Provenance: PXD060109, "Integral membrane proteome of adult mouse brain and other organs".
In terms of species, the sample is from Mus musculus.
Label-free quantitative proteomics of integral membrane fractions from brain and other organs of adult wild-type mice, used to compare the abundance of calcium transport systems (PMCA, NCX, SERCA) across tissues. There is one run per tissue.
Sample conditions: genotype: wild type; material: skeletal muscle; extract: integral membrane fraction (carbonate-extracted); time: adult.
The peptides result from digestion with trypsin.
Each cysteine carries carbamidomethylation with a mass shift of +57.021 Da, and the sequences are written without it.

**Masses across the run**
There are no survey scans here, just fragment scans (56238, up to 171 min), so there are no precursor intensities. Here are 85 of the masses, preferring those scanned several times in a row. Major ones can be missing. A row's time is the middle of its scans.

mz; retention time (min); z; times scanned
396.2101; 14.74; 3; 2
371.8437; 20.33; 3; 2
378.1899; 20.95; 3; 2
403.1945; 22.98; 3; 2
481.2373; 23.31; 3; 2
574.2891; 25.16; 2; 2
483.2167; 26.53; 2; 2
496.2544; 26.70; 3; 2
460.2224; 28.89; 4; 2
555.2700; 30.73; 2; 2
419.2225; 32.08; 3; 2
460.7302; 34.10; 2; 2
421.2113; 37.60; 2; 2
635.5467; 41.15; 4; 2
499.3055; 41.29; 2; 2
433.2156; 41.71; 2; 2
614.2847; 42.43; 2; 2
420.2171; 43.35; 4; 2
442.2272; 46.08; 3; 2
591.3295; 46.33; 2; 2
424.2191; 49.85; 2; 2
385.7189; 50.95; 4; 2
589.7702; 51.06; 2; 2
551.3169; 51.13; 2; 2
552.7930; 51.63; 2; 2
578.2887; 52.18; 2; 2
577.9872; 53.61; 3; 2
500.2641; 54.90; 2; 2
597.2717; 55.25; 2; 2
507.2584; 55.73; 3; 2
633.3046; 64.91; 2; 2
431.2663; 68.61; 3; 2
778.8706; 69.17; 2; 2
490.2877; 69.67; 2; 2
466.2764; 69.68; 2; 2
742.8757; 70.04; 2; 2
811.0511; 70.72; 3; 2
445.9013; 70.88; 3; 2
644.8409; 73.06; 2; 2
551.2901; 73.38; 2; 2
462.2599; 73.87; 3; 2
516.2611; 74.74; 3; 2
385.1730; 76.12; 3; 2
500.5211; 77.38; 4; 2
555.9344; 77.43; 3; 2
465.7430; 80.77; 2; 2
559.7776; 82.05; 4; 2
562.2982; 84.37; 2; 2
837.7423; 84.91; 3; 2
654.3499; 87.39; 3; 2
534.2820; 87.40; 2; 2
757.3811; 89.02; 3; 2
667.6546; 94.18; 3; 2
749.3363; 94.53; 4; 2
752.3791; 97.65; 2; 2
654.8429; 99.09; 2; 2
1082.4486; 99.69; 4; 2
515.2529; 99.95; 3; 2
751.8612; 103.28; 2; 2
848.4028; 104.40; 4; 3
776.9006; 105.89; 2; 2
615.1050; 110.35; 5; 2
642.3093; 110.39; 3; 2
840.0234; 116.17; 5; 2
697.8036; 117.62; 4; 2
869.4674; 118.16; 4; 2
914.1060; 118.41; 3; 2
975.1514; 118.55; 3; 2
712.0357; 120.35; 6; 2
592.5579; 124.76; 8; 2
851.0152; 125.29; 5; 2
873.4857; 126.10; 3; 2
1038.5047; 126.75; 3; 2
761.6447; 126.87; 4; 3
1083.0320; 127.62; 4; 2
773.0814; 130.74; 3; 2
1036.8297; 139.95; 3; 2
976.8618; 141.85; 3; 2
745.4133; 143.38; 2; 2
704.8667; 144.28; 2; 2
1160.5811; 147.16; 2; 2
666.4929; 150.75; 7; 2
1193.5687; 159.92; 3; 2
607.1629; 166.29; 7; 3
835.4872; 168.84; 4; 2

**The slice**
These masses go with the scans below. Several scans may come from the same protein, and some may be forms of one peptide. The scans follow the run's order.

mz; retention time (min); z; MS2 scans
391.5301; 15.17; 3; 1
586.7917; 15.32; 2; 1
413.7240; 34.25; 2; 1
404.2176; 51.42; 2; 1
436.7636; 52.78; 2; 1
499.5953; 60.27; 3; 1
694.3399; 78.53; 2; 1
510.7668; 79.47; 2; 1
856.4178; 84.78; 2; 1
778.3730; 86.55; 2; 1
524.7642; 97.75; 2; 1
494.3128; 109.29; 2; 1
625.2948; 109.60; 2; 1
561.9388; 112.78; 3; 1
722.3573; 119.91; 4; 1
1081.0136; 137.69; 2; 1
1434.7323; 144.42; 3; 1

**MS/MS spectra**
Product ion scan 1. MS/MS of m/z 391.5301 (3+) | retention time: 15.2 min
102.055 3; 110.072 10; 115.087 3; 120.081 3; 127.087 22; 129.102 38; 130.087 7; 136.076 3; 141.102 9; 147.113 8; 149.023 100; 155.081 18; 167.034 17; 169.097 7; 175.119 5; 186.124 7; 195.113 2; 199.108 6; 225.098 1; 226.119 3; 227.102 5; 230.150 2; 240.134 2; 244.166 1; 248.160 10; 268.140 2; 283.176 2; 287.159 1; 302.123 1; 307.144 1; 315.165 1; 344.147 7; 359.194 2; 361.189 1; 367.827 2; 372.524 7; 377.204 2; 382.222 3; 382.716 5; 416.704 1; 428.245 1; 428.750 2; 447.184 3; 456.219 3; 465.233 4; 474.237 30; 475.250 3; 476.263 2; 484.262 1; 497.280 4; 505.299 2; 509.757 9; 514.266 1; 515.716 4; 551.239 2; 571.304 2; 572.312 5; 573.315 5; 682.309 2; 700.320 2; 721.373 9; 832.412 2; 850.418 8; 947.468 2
Candidate peptides:
- GPAPESEKETK	very high
Peak annotations: imm(E) (102.055), a(2) (127.087), y(1)-H2O (129.102), y(1)-NH3 (130.087), y(1) (147.113), b(2) (155.081), b(3) (226.119), y(2)-H2O (230.150), y(2) (248.160), y(3)-H2O (359.194), y(6) 2+ (361.189), y(10) 3+ (372.524), y(3) (377.204), y(7)-H2O 2+ (416.704), y(8)-H2O 2+ (465.233), y(8) 2+ (474.237), y(4) (505.299), y(9) 2+ (509.757), internal PESEKE (700.320), y(6) (721.373), y(7)-H2O (832.412), y(7) (850.418), y(8) (947.468)

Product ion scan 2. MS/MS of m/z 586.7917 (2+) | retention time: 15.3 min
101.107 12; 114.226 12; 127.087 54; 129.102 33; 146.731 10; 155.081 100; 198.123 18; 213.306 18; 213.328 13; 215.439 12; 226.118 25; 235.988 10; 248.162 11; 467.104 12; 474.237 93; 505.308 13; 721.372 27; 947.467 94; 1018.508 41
The same neutral mass as scan 1, in a different charge state and at about the same time. The peaks in common include scan 1's b(2), b(3), y(2), y(6), y(8) and y(8) 2+.
Candidate peptides:
- GPAPESEKETK	very high
Peak annotations: imm(K) (101.107), a(2) (127.087), y(1)-H2O (129.102), b(2) (155.081), a(3) (198.123), b(3) (226.118), y(2) (248.162), y(8) 2+ (474.237), y(6) (721.372), y(8) (947.467), y(9) (1018.508)

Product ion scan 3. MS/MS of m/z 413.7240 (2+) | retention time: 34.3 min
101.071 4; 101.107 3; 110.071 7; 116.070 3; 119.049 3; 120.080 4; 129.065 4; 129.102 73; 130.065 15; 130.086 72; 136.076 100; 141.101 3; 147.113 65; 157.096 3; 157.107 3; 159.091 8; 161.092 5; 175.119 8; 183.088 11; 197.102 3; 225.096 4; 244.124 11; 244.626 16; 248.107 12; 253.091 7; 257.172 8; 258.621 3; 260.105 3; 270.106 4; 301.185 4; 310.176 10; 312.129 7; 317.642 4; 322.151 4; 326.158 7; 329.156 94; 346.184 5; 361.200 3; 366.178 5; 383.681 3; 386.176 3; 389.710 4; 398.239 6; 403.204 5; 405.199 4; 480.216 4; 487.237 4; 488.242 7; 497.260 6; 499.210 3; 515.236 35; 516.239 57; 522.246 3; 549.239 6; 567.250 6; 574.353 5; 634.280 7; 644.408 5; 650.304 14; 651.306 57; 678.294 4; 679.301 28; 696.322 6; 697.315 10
Candidate peptides:
- (+27.99)-SHLNSIK	moderate
- S(+27.99)HLNSIK	very low
Peak annotations (best match): imm(K) (101.107), imm(H) (110.071), y(1)-H2O (129.102), y(1)-NH3 (130.086), y(1) (147.113), a(2) (225.096), b(2) (253.091), b(3) (366.178), b(4) (480.216), b(5)-H2O (549.239), b(5) (567.250), y(5) (574.353)

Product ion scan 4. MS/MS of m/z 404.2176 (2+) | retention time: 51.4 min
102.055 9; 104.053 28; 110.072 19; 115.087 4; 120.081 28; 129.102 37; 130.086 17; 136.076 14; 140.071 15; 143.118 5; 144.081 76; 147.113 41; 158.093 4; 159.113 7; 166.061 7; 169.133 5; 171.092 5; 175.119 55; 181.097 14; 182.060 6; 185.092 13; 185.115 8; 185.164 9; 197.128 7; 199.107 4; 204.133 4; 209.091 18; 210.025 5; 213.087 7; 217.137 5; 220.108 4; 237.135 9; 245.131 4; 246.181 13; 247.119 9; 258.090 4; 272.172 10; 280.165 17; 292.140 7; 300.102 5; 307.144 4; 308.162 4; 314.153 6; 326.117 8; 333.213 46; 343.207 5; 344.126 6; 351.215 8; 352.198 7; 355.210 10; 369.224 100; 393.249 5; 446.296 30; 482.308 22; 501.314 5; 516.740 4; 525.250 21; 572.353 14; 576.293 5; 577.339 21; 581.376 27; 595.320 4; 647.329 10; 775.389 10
Candidate peptides:
- ETMLSVK	high
Peak annotations: a(1) (102.055), imm(M) (104.053), y(1)-H2O (129.102), y(1)-NH3 (130.086), y(1) (147.113), b(2)-H2O (213.087), y(2) (246.181), y(5)-H2O 2+ (280.165), y(3) (333.213), b(3)-H2O (344.126), y(4) (446.296), y(5) (577.339)

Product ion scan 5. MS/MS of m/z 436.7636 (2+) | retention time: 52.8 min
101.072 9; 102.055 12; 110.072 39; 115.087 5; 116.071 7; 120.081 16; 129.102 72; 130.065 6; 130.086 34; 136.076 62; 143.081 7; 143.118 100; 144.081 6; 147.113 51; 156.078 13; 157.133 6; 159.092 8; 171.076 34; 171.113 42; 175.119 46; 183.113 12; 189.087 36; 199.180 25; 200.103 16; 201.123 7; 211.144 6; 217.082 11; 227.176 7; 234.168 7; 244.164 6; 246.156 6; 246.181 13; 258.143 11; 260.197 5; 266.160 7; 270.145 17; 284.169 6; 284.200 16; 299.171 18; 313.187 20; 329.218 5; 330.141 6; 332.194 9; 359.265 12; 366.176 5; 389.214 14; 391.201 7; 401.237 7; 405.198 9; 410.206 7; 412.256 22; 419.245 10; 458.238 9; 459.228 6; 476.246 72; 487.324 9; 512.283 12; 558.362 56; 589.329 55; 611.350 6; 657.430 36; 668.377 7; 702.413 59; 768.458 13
Candidate peptides:
- GILLSGGQK	very high
Peak annotations: imm(Q) (101.072), y(1)-H2O (129.102), y(1)-NH3 (130.086), a(2) (143.118), y(1) (147.113), b(2) (171.113), y(2)-NH3 (258.143), b(3) (284.200), internal SGGQ (330.141), y(3) (332.194), y(4) (389.214), y(5)-H2O (458.238), y(5) (476.246), y(6) (589.329), y(7) (702.413)

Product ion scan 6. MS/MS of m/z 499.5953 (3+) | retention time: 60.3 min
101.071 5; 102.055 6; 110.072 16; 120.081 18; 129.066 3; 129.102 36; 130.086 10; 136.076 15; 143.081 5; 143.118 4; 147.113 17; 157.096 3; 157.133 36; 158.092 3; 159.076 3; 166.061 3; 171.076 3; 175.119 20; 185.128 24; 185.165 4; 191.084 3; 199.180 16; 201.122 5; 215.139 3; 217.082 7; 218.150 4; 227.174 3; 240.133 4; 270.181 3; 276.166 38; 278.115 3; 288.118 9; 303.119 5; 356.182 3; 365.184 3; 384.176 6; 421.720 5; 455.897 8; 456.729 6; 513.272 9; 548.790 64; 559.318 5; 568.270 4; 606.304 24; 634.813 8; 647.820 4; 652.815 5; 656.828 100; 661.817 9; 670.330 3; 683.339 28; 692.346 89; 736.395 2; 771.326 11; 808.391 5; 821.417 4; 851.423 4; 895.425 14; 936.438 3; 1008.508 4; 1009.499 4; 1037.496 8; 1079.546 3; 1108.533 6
Candidate peptides:
- IATDALSTRYETR	very high
Peak annotations: imm(E) (102.055), imm(Y) (136.076), a(2) (157.133), y(1)-NH3 (158.092), y(1) (175.119), b(2) (185.128), internal LS (201.122), internal TD (217.082), y(2) (276.166), internal ATD (288.118), y(7) 2+ (456.729), y(8) 2+ (513.272), y(9) 2+ (548.790), y(4) (568.270), y(10) 2+ (606.304), y(11)-H2O 2+ (647.820), y(11) 2+ (656.828), y(12)-H2O 2+ (683.339), y(12) 2+ (692.346), y(6)-NH3 (808.391), y(7)-NH3 (895.425), y(8)-NH3 (1008.508), y(9)-NH3 (1079.546)

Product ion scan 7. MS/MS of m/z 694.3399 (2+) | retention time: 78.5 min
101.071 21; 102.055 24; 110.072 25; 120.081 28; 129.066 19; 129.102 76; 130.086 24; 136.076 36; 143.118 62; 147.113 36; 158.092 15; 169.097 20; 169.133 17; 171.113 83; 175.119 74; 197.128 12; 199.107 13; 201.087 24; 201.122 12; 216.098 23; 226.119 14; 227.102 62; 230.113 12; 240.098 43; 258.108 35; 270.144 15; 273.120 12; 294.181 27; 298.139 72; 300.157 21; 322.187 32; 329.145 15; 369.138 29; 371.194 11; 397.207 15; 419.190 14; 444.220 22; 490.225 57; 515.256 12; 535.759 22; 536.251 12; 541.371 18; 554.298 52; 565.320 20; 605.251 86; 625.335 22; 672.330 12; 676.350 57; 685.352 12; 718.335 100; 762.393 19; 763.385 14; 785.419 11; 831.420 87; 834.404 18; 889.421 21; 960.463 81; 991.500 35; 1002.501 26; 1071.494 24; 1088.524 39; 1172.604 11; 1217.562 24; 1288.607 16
Candidate peptides: no reliable match

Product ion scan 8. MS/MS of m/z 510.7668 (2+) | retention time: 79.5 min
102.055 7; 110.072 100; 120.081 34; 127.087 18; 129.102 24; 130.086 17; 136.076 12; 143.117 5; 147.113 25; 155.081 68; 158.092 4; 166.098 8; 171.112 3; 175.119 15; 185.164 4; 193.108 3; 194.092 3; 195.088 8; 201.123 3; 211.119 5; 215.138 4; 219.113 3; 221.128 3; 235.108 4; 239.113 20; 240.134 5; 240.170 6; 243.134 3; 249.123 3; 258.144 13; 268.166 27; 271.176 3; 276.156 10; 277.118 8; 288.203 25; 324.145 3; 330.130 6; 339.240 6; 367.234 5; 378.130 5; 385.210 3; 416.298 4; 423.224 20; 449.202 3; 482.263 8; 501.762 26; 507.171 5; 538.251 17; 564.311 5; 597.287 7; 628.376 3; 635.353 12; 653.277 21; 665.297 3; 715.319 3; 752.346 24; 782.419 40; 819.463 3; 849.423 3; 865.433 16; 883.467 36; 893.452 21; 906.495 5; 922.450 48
Candidate peptides:
- HTFAFELR	very high
Peak annotations: imm(E) (102.055), imm(H) (110.072), imm(F) (120.081), y(1)-NH3 (158.092), y(1) (175.119), a(2) (211.119), b(2) (239.113), y(2)-NH3 (271.176), y(2) (288.203), parent-H2O 2+ (501.762), y(4) (564.311), y(5) (635.353), b(6)-H2O (715.319), y(6) (782.419), y(7) (883.467)

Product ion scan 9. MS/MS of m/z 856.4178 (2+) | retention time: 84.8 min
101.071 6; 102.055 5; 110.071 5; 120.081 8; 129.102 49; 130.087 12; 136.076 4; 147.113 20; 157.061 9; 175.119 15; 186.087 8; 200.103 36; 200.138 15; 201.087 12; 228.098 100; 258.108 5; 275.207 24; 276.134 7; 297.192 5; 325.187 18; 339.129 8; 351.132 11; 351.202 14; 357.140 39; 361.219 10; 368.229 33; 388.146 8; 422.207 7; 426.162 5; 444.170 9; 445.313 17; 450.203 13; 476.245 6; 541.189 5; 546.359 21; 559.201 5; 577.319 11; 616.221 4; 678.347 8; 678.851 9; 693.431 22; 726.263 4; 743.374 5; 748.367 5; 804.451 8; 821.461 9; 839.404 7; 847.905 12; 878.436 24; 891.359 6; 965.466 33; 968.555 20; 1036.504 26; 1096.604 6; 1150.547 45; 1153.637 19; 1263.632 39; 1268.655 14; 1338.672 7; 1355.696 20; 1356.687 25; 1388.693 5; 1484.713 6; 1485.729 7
Candidate peptides:
- (+27.99)-AGAESDGQFQFTGIKK	high
Peak annotations: imm(Q) (101.071), imm(E) (102.055), imm(F) (120.081), y(1)-H2O (129.102), y(1)-NH3 (130.087), y(1) (147.113), b(2) (157.061), internal GQ (186.087), a(3) (200.103), internal AE (201.087), b(3) (228.098), internal GAE (258.108), y(2) (275.207), internal QF (276.134), b(4)-H2O (339.129), b(4) (357.140), internal SDGQ (388.146), b(5)-H2O (426.162), b(5) (444.170), y(4) (445.313), b(6)-H2O (541.189), y(5) (546.359), b(6) (559.201), y(10) 2+ (577.319), b(7) (616.221), y(12) 2+ (678.347), y(12) 2+ 13C (678.851), y(6) (693.431), b(8)-H2O (726.263), y(7)-NH3 (804.451), parent-NH3 2+ (847.905), b(9) (891.359), y(8) (968.555), y(9) (1096.604), y(10) (1153.637), y(11) (1268.655), y(12)-NH3 (1338.672), y(12) (1355.696), y(12) 13C (1356.687)

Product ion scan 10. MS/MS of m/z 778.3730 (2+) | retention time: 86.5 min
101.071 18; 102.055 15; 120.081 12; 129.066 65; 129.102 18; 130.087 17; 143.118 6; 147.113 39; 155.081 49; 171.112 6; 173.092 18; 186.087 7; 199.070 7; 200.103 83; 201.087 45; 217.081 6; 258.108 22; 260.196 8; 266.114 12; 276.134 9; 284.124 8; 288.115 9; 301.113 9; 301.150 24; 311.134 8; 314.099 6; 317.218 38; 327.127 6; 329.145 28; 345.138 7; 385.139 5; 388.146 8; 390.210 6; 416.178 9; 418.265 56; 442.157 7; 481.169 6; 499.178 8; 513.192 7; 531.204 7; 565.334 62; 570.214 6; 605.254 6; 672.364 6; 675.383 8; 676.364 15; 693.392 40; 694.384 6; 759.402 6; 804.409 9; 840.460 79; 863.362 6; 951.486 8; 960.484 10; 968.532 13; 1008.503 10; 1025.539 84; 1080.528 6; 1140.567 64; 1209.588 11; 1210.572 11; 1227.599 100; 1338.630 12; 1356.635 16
Candidate peptides:
- AGAESDGQFQFTGIK	very high
Peak annotations: a(2) (101.071), imm(E) (102.055), imm(F) (120.081), b(2) (129.066), y(1)-H2O (129.102), y(1)-NH3 (130.087), internal GI-CO (143.118), y(1) (147.113), internal GI (171.112), internal AE-CO (173.092), internal GQ (186.087), internal ES-H2O (199.070), b(3) (200.103), internal AE (201.087), internal ES (217.081), internal GAE (258.108), y(2) (260.196), internal QF (276.134), internal DGQ (301.113), a(4) (301.150), b(4)-H2O (311.134), y(3) (317.218), b(4) (329.145), internal GAES (345.138), internal SDGQ (388.146), b(5) (416.178), y(4) (418.265), b(6)-H2O (513.192), b(6) (531.204), y(5) (565.334), b(7)-H2O (570.214), y(6)-H2O (675.383), y(6)-NH3 (676.364), y(6) (693.392), y(7) (840.460), y(8)-NH3 (951.486), y(9) (1025.539), y(10) (1140.567), y(11)-H2O (1209.588), y(11)-NH3 (1210.572), y(11) (1227.599), y(12)-H2O (1338.630), y(12) (1356.635)

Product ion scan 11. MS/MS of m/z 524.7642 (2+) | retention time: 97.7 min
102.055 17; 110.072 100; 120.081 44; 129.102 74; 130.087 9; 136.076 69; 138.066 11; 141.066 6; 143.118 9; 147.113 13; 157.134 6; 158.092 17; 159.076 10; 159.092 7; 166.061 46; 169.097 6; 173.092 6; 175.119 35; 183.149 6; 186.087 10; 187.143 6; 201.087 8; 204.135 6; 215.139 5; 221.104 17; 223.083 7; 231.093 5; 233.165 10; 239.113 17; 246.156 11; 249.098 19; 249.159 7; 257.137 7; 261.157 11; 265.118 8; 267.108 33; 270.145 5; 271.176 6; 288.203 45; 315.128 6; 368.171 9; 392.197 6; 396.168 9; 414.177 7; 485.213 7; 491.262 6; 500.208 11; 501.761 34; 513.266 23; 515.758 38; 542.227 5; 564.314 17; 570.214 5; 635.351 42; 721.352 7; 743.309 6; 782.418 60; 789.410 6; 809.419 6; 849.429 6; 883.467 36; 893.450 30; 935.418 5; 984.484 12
Against scan 8, the neutral mass is about 27.99 Da heavier. Shared peaks include that scan's y(1), y(2), y(4), y(5), y(6) and y(7). Moved by the same mass: that scan's b(2) to 267.108.
Candidate peptides:
- (+27.99)-HTFAFELR	high
Peak annotations: imm(E) (102.055), imm(H) (110.072), imm(F) (120.081), a(1) (138.066), y(1)-NH3 (158.092), b(1) (166.061), y(1) (175.119), a(2) (239.113), b(2)-H2O (249.098), b(2) (267.108), y(2)-NH3 (271.176), y(2) (288.203), b(3)-H2O (396.168), b(3) (414.177), b(4) (485.213), parent-H2O 2+ (515.758), y(4) (564.314), y(5) (635.351), b(6)-H2O (743.309), y(6) (782.418), y(7) (883.467)

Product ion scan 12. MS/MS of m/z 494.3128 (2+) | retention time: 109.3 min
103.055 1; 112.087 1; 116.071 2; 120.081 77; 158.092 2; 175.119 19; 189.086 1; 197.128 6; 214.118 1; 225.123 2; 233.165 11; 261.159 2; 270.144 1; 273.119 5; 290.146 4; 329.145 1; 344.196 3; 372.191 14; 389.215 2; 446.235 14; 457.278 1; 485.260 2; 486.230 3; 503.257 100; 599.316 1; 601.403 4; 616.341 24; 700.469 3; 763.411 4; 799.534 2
Candidate peptides:
- STVVSLLLR	high
Peak annotations: imm(R-NH3) (112.087), y(1)-NH3 (158.092), y(1) (175.119), b(2) (189.086), b(3)-H2O (270.144), y(5) (601.403), y(6) (700.469), y(7) (799.534)

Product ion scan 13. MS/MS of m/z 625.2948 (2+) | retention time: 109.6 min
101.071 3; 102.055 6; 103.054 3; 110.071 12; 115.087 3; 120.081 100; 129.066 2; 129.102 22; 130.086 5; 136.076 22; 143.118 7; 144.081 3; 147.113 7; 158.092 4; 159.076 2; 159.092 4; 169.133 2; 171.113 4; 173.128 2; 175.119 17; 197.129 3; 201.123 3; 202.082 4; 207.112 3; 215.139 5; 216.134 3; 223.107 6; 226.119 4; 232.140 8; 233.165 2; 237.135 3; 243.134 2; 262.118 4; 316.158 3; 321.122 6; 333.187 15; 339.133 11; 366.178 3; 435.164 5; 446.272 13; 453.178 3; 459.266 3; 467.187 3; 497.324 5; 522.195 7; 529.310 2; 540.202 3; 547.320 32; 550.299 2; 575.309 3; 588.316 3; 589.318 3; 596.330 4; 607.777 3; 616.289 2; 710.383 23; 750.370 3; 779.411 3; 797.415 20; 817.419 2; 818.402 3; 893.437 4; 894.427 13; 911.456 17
Candidate peptides:
- (+27.99)-YFNSYTLTGR	high
Peak annotations: imm(F) (120.081), imm(Y) (136.076), y(1)-NH3 (158.092), internal TG (159.076), y(1) (175.119), internal TL-H2O (197.129), internal NS (202.082), internal TL (215.139), y(2) (232.140), internal FN (262.118), y(3)-NH3 (316.158), b(2)-H2O (321.122), y(3) (333.187), b(2) (339.133), b(3)-H2O (435.164), y(4) (446.272), b(3) (453.178), b(4)-H2O (522.195), y(5)-H2O (529.310), y(5) (547.320), parent-H2O 2+ (616.289), y(6) (710.383), y(7)-H2O (779.411), y(7) (797.415), y(8)-NH3 (894.427), y(8) (911.456)

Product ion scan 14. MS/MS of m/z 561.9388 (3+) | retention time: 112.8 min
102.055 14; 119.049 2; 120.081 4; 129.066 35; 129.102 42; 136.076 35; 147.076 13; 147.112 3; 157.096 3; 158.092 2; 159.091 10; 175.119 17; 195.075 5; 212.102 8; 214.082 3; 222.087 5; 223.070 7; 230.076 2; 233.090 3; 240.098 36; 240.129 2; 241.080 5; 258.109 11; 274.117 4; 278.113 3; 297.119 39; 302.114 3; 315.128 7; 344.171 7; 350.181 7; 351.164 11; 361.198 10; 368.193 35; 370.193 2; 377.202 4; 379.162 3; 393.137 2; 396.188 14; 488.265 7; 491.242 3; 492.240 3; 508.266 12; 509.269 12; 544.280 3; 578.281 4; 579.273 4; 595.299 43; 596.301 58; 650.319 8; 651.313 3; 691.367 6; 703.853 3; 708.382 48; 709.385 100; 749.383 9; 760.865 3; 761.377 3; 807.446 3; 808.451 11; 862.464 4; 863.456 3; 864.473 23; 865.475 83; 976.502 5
Candidate peptides:
- YNDWDKIVSWTEK	high
Peak annotations: imm(E) (102.055), y(1)-H2O (129.102), imm(Y) (136.076), y(1) (147.112), imm(W) (159.091), b(2) (278.113), y(3) (377.202), b(3) (393.137), y(5) (650.319), y(11) 2+ (703.853), y(6) (749.383), y(12) 2+ (760.865), y(7) (862.464)
Probably mixed in: EQGVLSFWR, charge 2, m/z 561.29; its peaks: y(1) (175.119), b(2) (258.109), b(3) (315.128), y(2) (361.198), y(3) (508.266), y(4) (595.299), y(5) (708.382), b(7) (761.377), y(6) (807.446), y(7) (864.473)

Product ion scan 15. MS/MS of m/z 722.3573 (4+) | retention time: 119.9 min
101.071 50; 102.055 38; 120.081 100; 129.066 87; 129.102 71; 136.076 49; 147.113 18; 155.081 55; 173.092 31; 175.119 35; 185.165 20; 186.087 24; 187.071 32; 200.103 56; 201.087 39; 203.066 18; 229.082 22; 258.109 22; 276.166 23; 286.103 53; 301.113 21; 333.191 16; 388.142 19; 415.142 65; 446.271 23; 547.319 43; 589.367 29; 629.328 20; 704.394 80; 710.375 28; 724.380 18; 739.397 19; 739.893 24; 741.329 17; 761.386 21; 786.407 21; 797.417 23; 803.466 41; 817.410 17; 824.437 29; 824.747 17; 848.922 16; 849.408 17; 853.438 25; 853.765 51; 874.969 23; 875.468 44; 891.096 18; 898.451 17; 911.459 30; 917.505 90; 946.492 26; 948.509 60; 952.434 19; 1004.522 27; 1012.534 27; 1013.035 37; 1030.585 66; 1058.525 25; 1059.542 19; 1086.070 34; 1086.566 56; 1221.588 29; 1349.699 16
Against scan 13, the neutral mass is about 1636.83 Da heavier. Shared peaks include scan 13's y(1), y(3), y(4), y(5), y(6), y(7) and y(8).
Candidate peptides:
- AGAESDGQFQFTGIKKYFNSYTLTGR	very high
Peak annotations: a(2) (101.071), imm(E) (102.055), imm(F) (120.081), b(2) (129.066), imm(Y) (136.076), y(1) (175.119), b(3) (200.103), internal GAE (258.109), internal DGQ (301.113), y(3) (333.191), y(4) (446.271), y(5) (547.319), y(6) (710.375), y(18) 3+ (724.380), y(12) 2+ (739.397), y(12) 2+ 13C (739.893), y(7) (797.417), y(14) 2+ (824.437), y(15) 2+ (874.969), y(15) 2+ 13C (875.468), y(8) (911.459), y(16) 2+ (948.509), y(17) 2+ (1012.534), y(17) 2+ 13C (1013.035), y(9) (1058.525), y(18) 2+ (1086.070), y(18) 2+ 13C (1086.566), y(10) (1221.588), y(11) (1349.699)

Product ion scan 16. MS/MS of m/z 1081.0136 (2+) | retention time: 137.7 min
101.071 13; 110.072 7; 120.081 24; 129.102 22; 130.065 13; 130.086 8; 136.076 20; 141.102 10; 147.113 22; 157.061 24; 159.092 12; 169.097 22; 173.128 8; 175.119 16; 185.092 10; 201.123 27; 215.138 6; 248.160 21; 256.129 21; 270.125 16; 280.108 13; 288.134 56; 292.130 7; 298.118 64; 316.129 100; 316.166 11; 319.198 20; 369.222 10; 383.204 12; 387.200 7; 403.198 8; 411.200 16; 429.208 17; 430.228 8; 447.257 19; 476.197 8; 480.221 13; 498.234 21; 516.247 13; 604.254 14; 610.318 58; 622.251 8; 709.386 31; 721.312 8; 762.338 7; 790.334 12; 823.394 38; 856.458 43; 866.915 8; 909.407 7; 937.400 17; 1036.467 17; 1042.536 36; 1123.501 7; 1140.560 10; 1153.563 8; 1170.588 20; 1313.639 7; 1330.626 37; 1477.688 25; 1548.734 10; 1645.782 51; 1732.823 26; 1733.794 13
Candidate peptides:
- EWISPAFCQWFVYQATK	very high
Peak annotations: imm(Q) (101.071), imm(F) (120.081), y(1)-H2O (129.102), y(1)-NH3 (130.086), imm(Y) (136.076), internal PA-CO (141.102), y(1) (147.113), imm(W) (159.092), internal PA (169.097), internal IS-CO (173.128), internal SP (185.092), internal IS (201.123), y(2) (248.160), internal SPA (256.129), a(2) (288.134), internal YQ (292.130), b(2)-H2O (298.118), b(2) (316.129), internal PAF (316.166), y(3) (319.198), internal WIS (387.200), internal SPAF (403.198), b(3)-H2O (411.200), b(3) (429.208), y(4)-NH3 (430.228), y(4) (447.257), internal PAFC (476.197), b(4)-H2O (498.234), b(4) (516.247), internal PAFCQ (604.254), y(5) (610.318), y(6) (709.386), internal PAFCQW (790.334), y(13) 2+ (823.394), y(7) (856.458), y(14) 2+ (866.915), y(8) (1042.536), y(9)-NH3 (1153.563), y(9) (1170.588), y(10) (1330.626), y(11) (1477.688), y(12) (1548.734), y(13) (1645.782), y(14) (1732.823)

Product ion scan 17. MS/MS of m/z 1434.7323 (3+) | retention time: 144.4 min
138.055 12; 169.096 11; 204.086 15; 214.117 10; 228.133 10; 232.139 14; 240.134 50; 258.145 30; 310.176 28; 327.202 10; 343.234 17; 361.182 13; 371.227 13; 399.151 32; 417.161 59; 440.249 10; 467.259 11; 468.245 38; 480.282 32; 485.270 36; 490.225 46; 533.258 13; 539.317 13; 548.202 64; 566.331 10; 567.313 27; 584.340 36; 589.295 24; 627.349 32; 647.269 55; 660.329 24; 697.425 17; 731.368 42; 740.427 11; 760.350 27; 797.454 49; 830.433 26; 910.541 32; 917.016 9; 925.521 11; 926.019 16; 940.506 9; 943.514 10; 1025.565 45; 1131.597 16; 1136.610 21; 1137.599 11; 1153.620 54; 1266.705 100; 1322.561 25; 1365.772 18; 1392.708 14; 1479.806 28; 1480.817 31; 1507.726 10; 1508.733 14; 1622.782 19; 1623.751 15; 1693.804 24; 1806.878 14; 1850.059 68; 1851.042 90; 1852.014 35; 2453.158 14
Candidate peptides:
- NAPGQYIQCFTVQPVLDEHPRFKN(+0.98)KPVPDQIINFYK	very low
- N(+0.98)APGQYIQCFTVQPVLDEHPRFKNKPVPDQIINFYK	very low
- NAPGQYIQ(+0.98)CFTVQPVLDEHPRFKNKPVPDQIINFYK	very low
- NAPGQ(+0.98)YIQCFTVQPVLDEHPRFKNKPVPDQIINFYK	very low
Peak annotations (best match): y(2) (310.176), y(6) (797.454), y(7) (925.521), y(9) (1137.599), b(13) (1507.726), b(13) 13C (1508.733), y(15) (1852.014)

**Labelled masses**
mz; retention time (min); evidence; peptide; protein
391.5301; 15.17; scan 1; GPAPESEKETK; Cpa3
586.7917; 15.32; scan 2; GPAPESEKETK; Cpa3
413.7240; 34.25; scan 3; (+27.99)-SHLNSIK (site uncertain); Cpa3
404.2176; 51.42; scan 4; ETMLSVK; Cpa3
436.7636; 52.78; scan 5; GILLSGGQK; Abcb10
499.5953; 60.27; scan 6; IATDALSTRYETR; Cpa3
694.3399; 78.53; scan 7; unlabelled; -
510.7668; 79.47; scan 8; HTFAFELR; Cpa3
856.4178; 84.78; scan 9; (+27.99)-AGAESDGQFQFTGIKK; Atp5mk
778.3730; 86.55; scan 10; AGAESDGQFQFTGIK; Atp5mk
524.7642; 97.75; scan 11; (+27.99)-HTFAFELR; Cpa3
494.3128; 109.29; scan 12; STVVSLLLR; Abcb10
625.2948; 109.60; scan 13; (+27.99)-YFNSYTLTGR; Atp5mk
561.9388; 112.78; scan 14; YNDWDKIVSWTEK; Cpa3
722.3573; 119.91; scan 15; AGAESDGQFQFTGIKKYFNSYTLTGR; Atp5mk
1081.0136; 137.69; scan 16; EWISPAFCQWFVYQATK; Cpa3
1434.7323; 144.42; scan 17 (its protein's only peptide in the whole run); NAPGQYIQCFTVQPVLDEHPRFKN(+0.98)KPVPDQIINFYK (only a guess); Dock2, if the peptide is right (rests on one peptide)

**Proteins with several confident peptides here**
- Scans 1, 2, 3, 4, 6, 8, 11, 14 and 16: 7 peptides of Mast cell carboxypeptidase A (Cpa3, P15089). These scans cover residues 119-131, 179-195, 274-284, 292-298, 333-345, 373-380 and 400-406 of its 417 residues.
- Scans 5 and 12: 2 peptides of ATP-binding cassette sub-family B member 10, mitochondrial (Abcb10, Q9JI39). These scans cover residues 499-507 and 596-604 of its 715 residues.
- Scans 9, 10, 13 and 15: 4 peptides of ATP synthase F(0) complex subunit k, mitochondrial (Atp5mk, Q78IK2). These scans cover residues 2-27 of its 58 residues.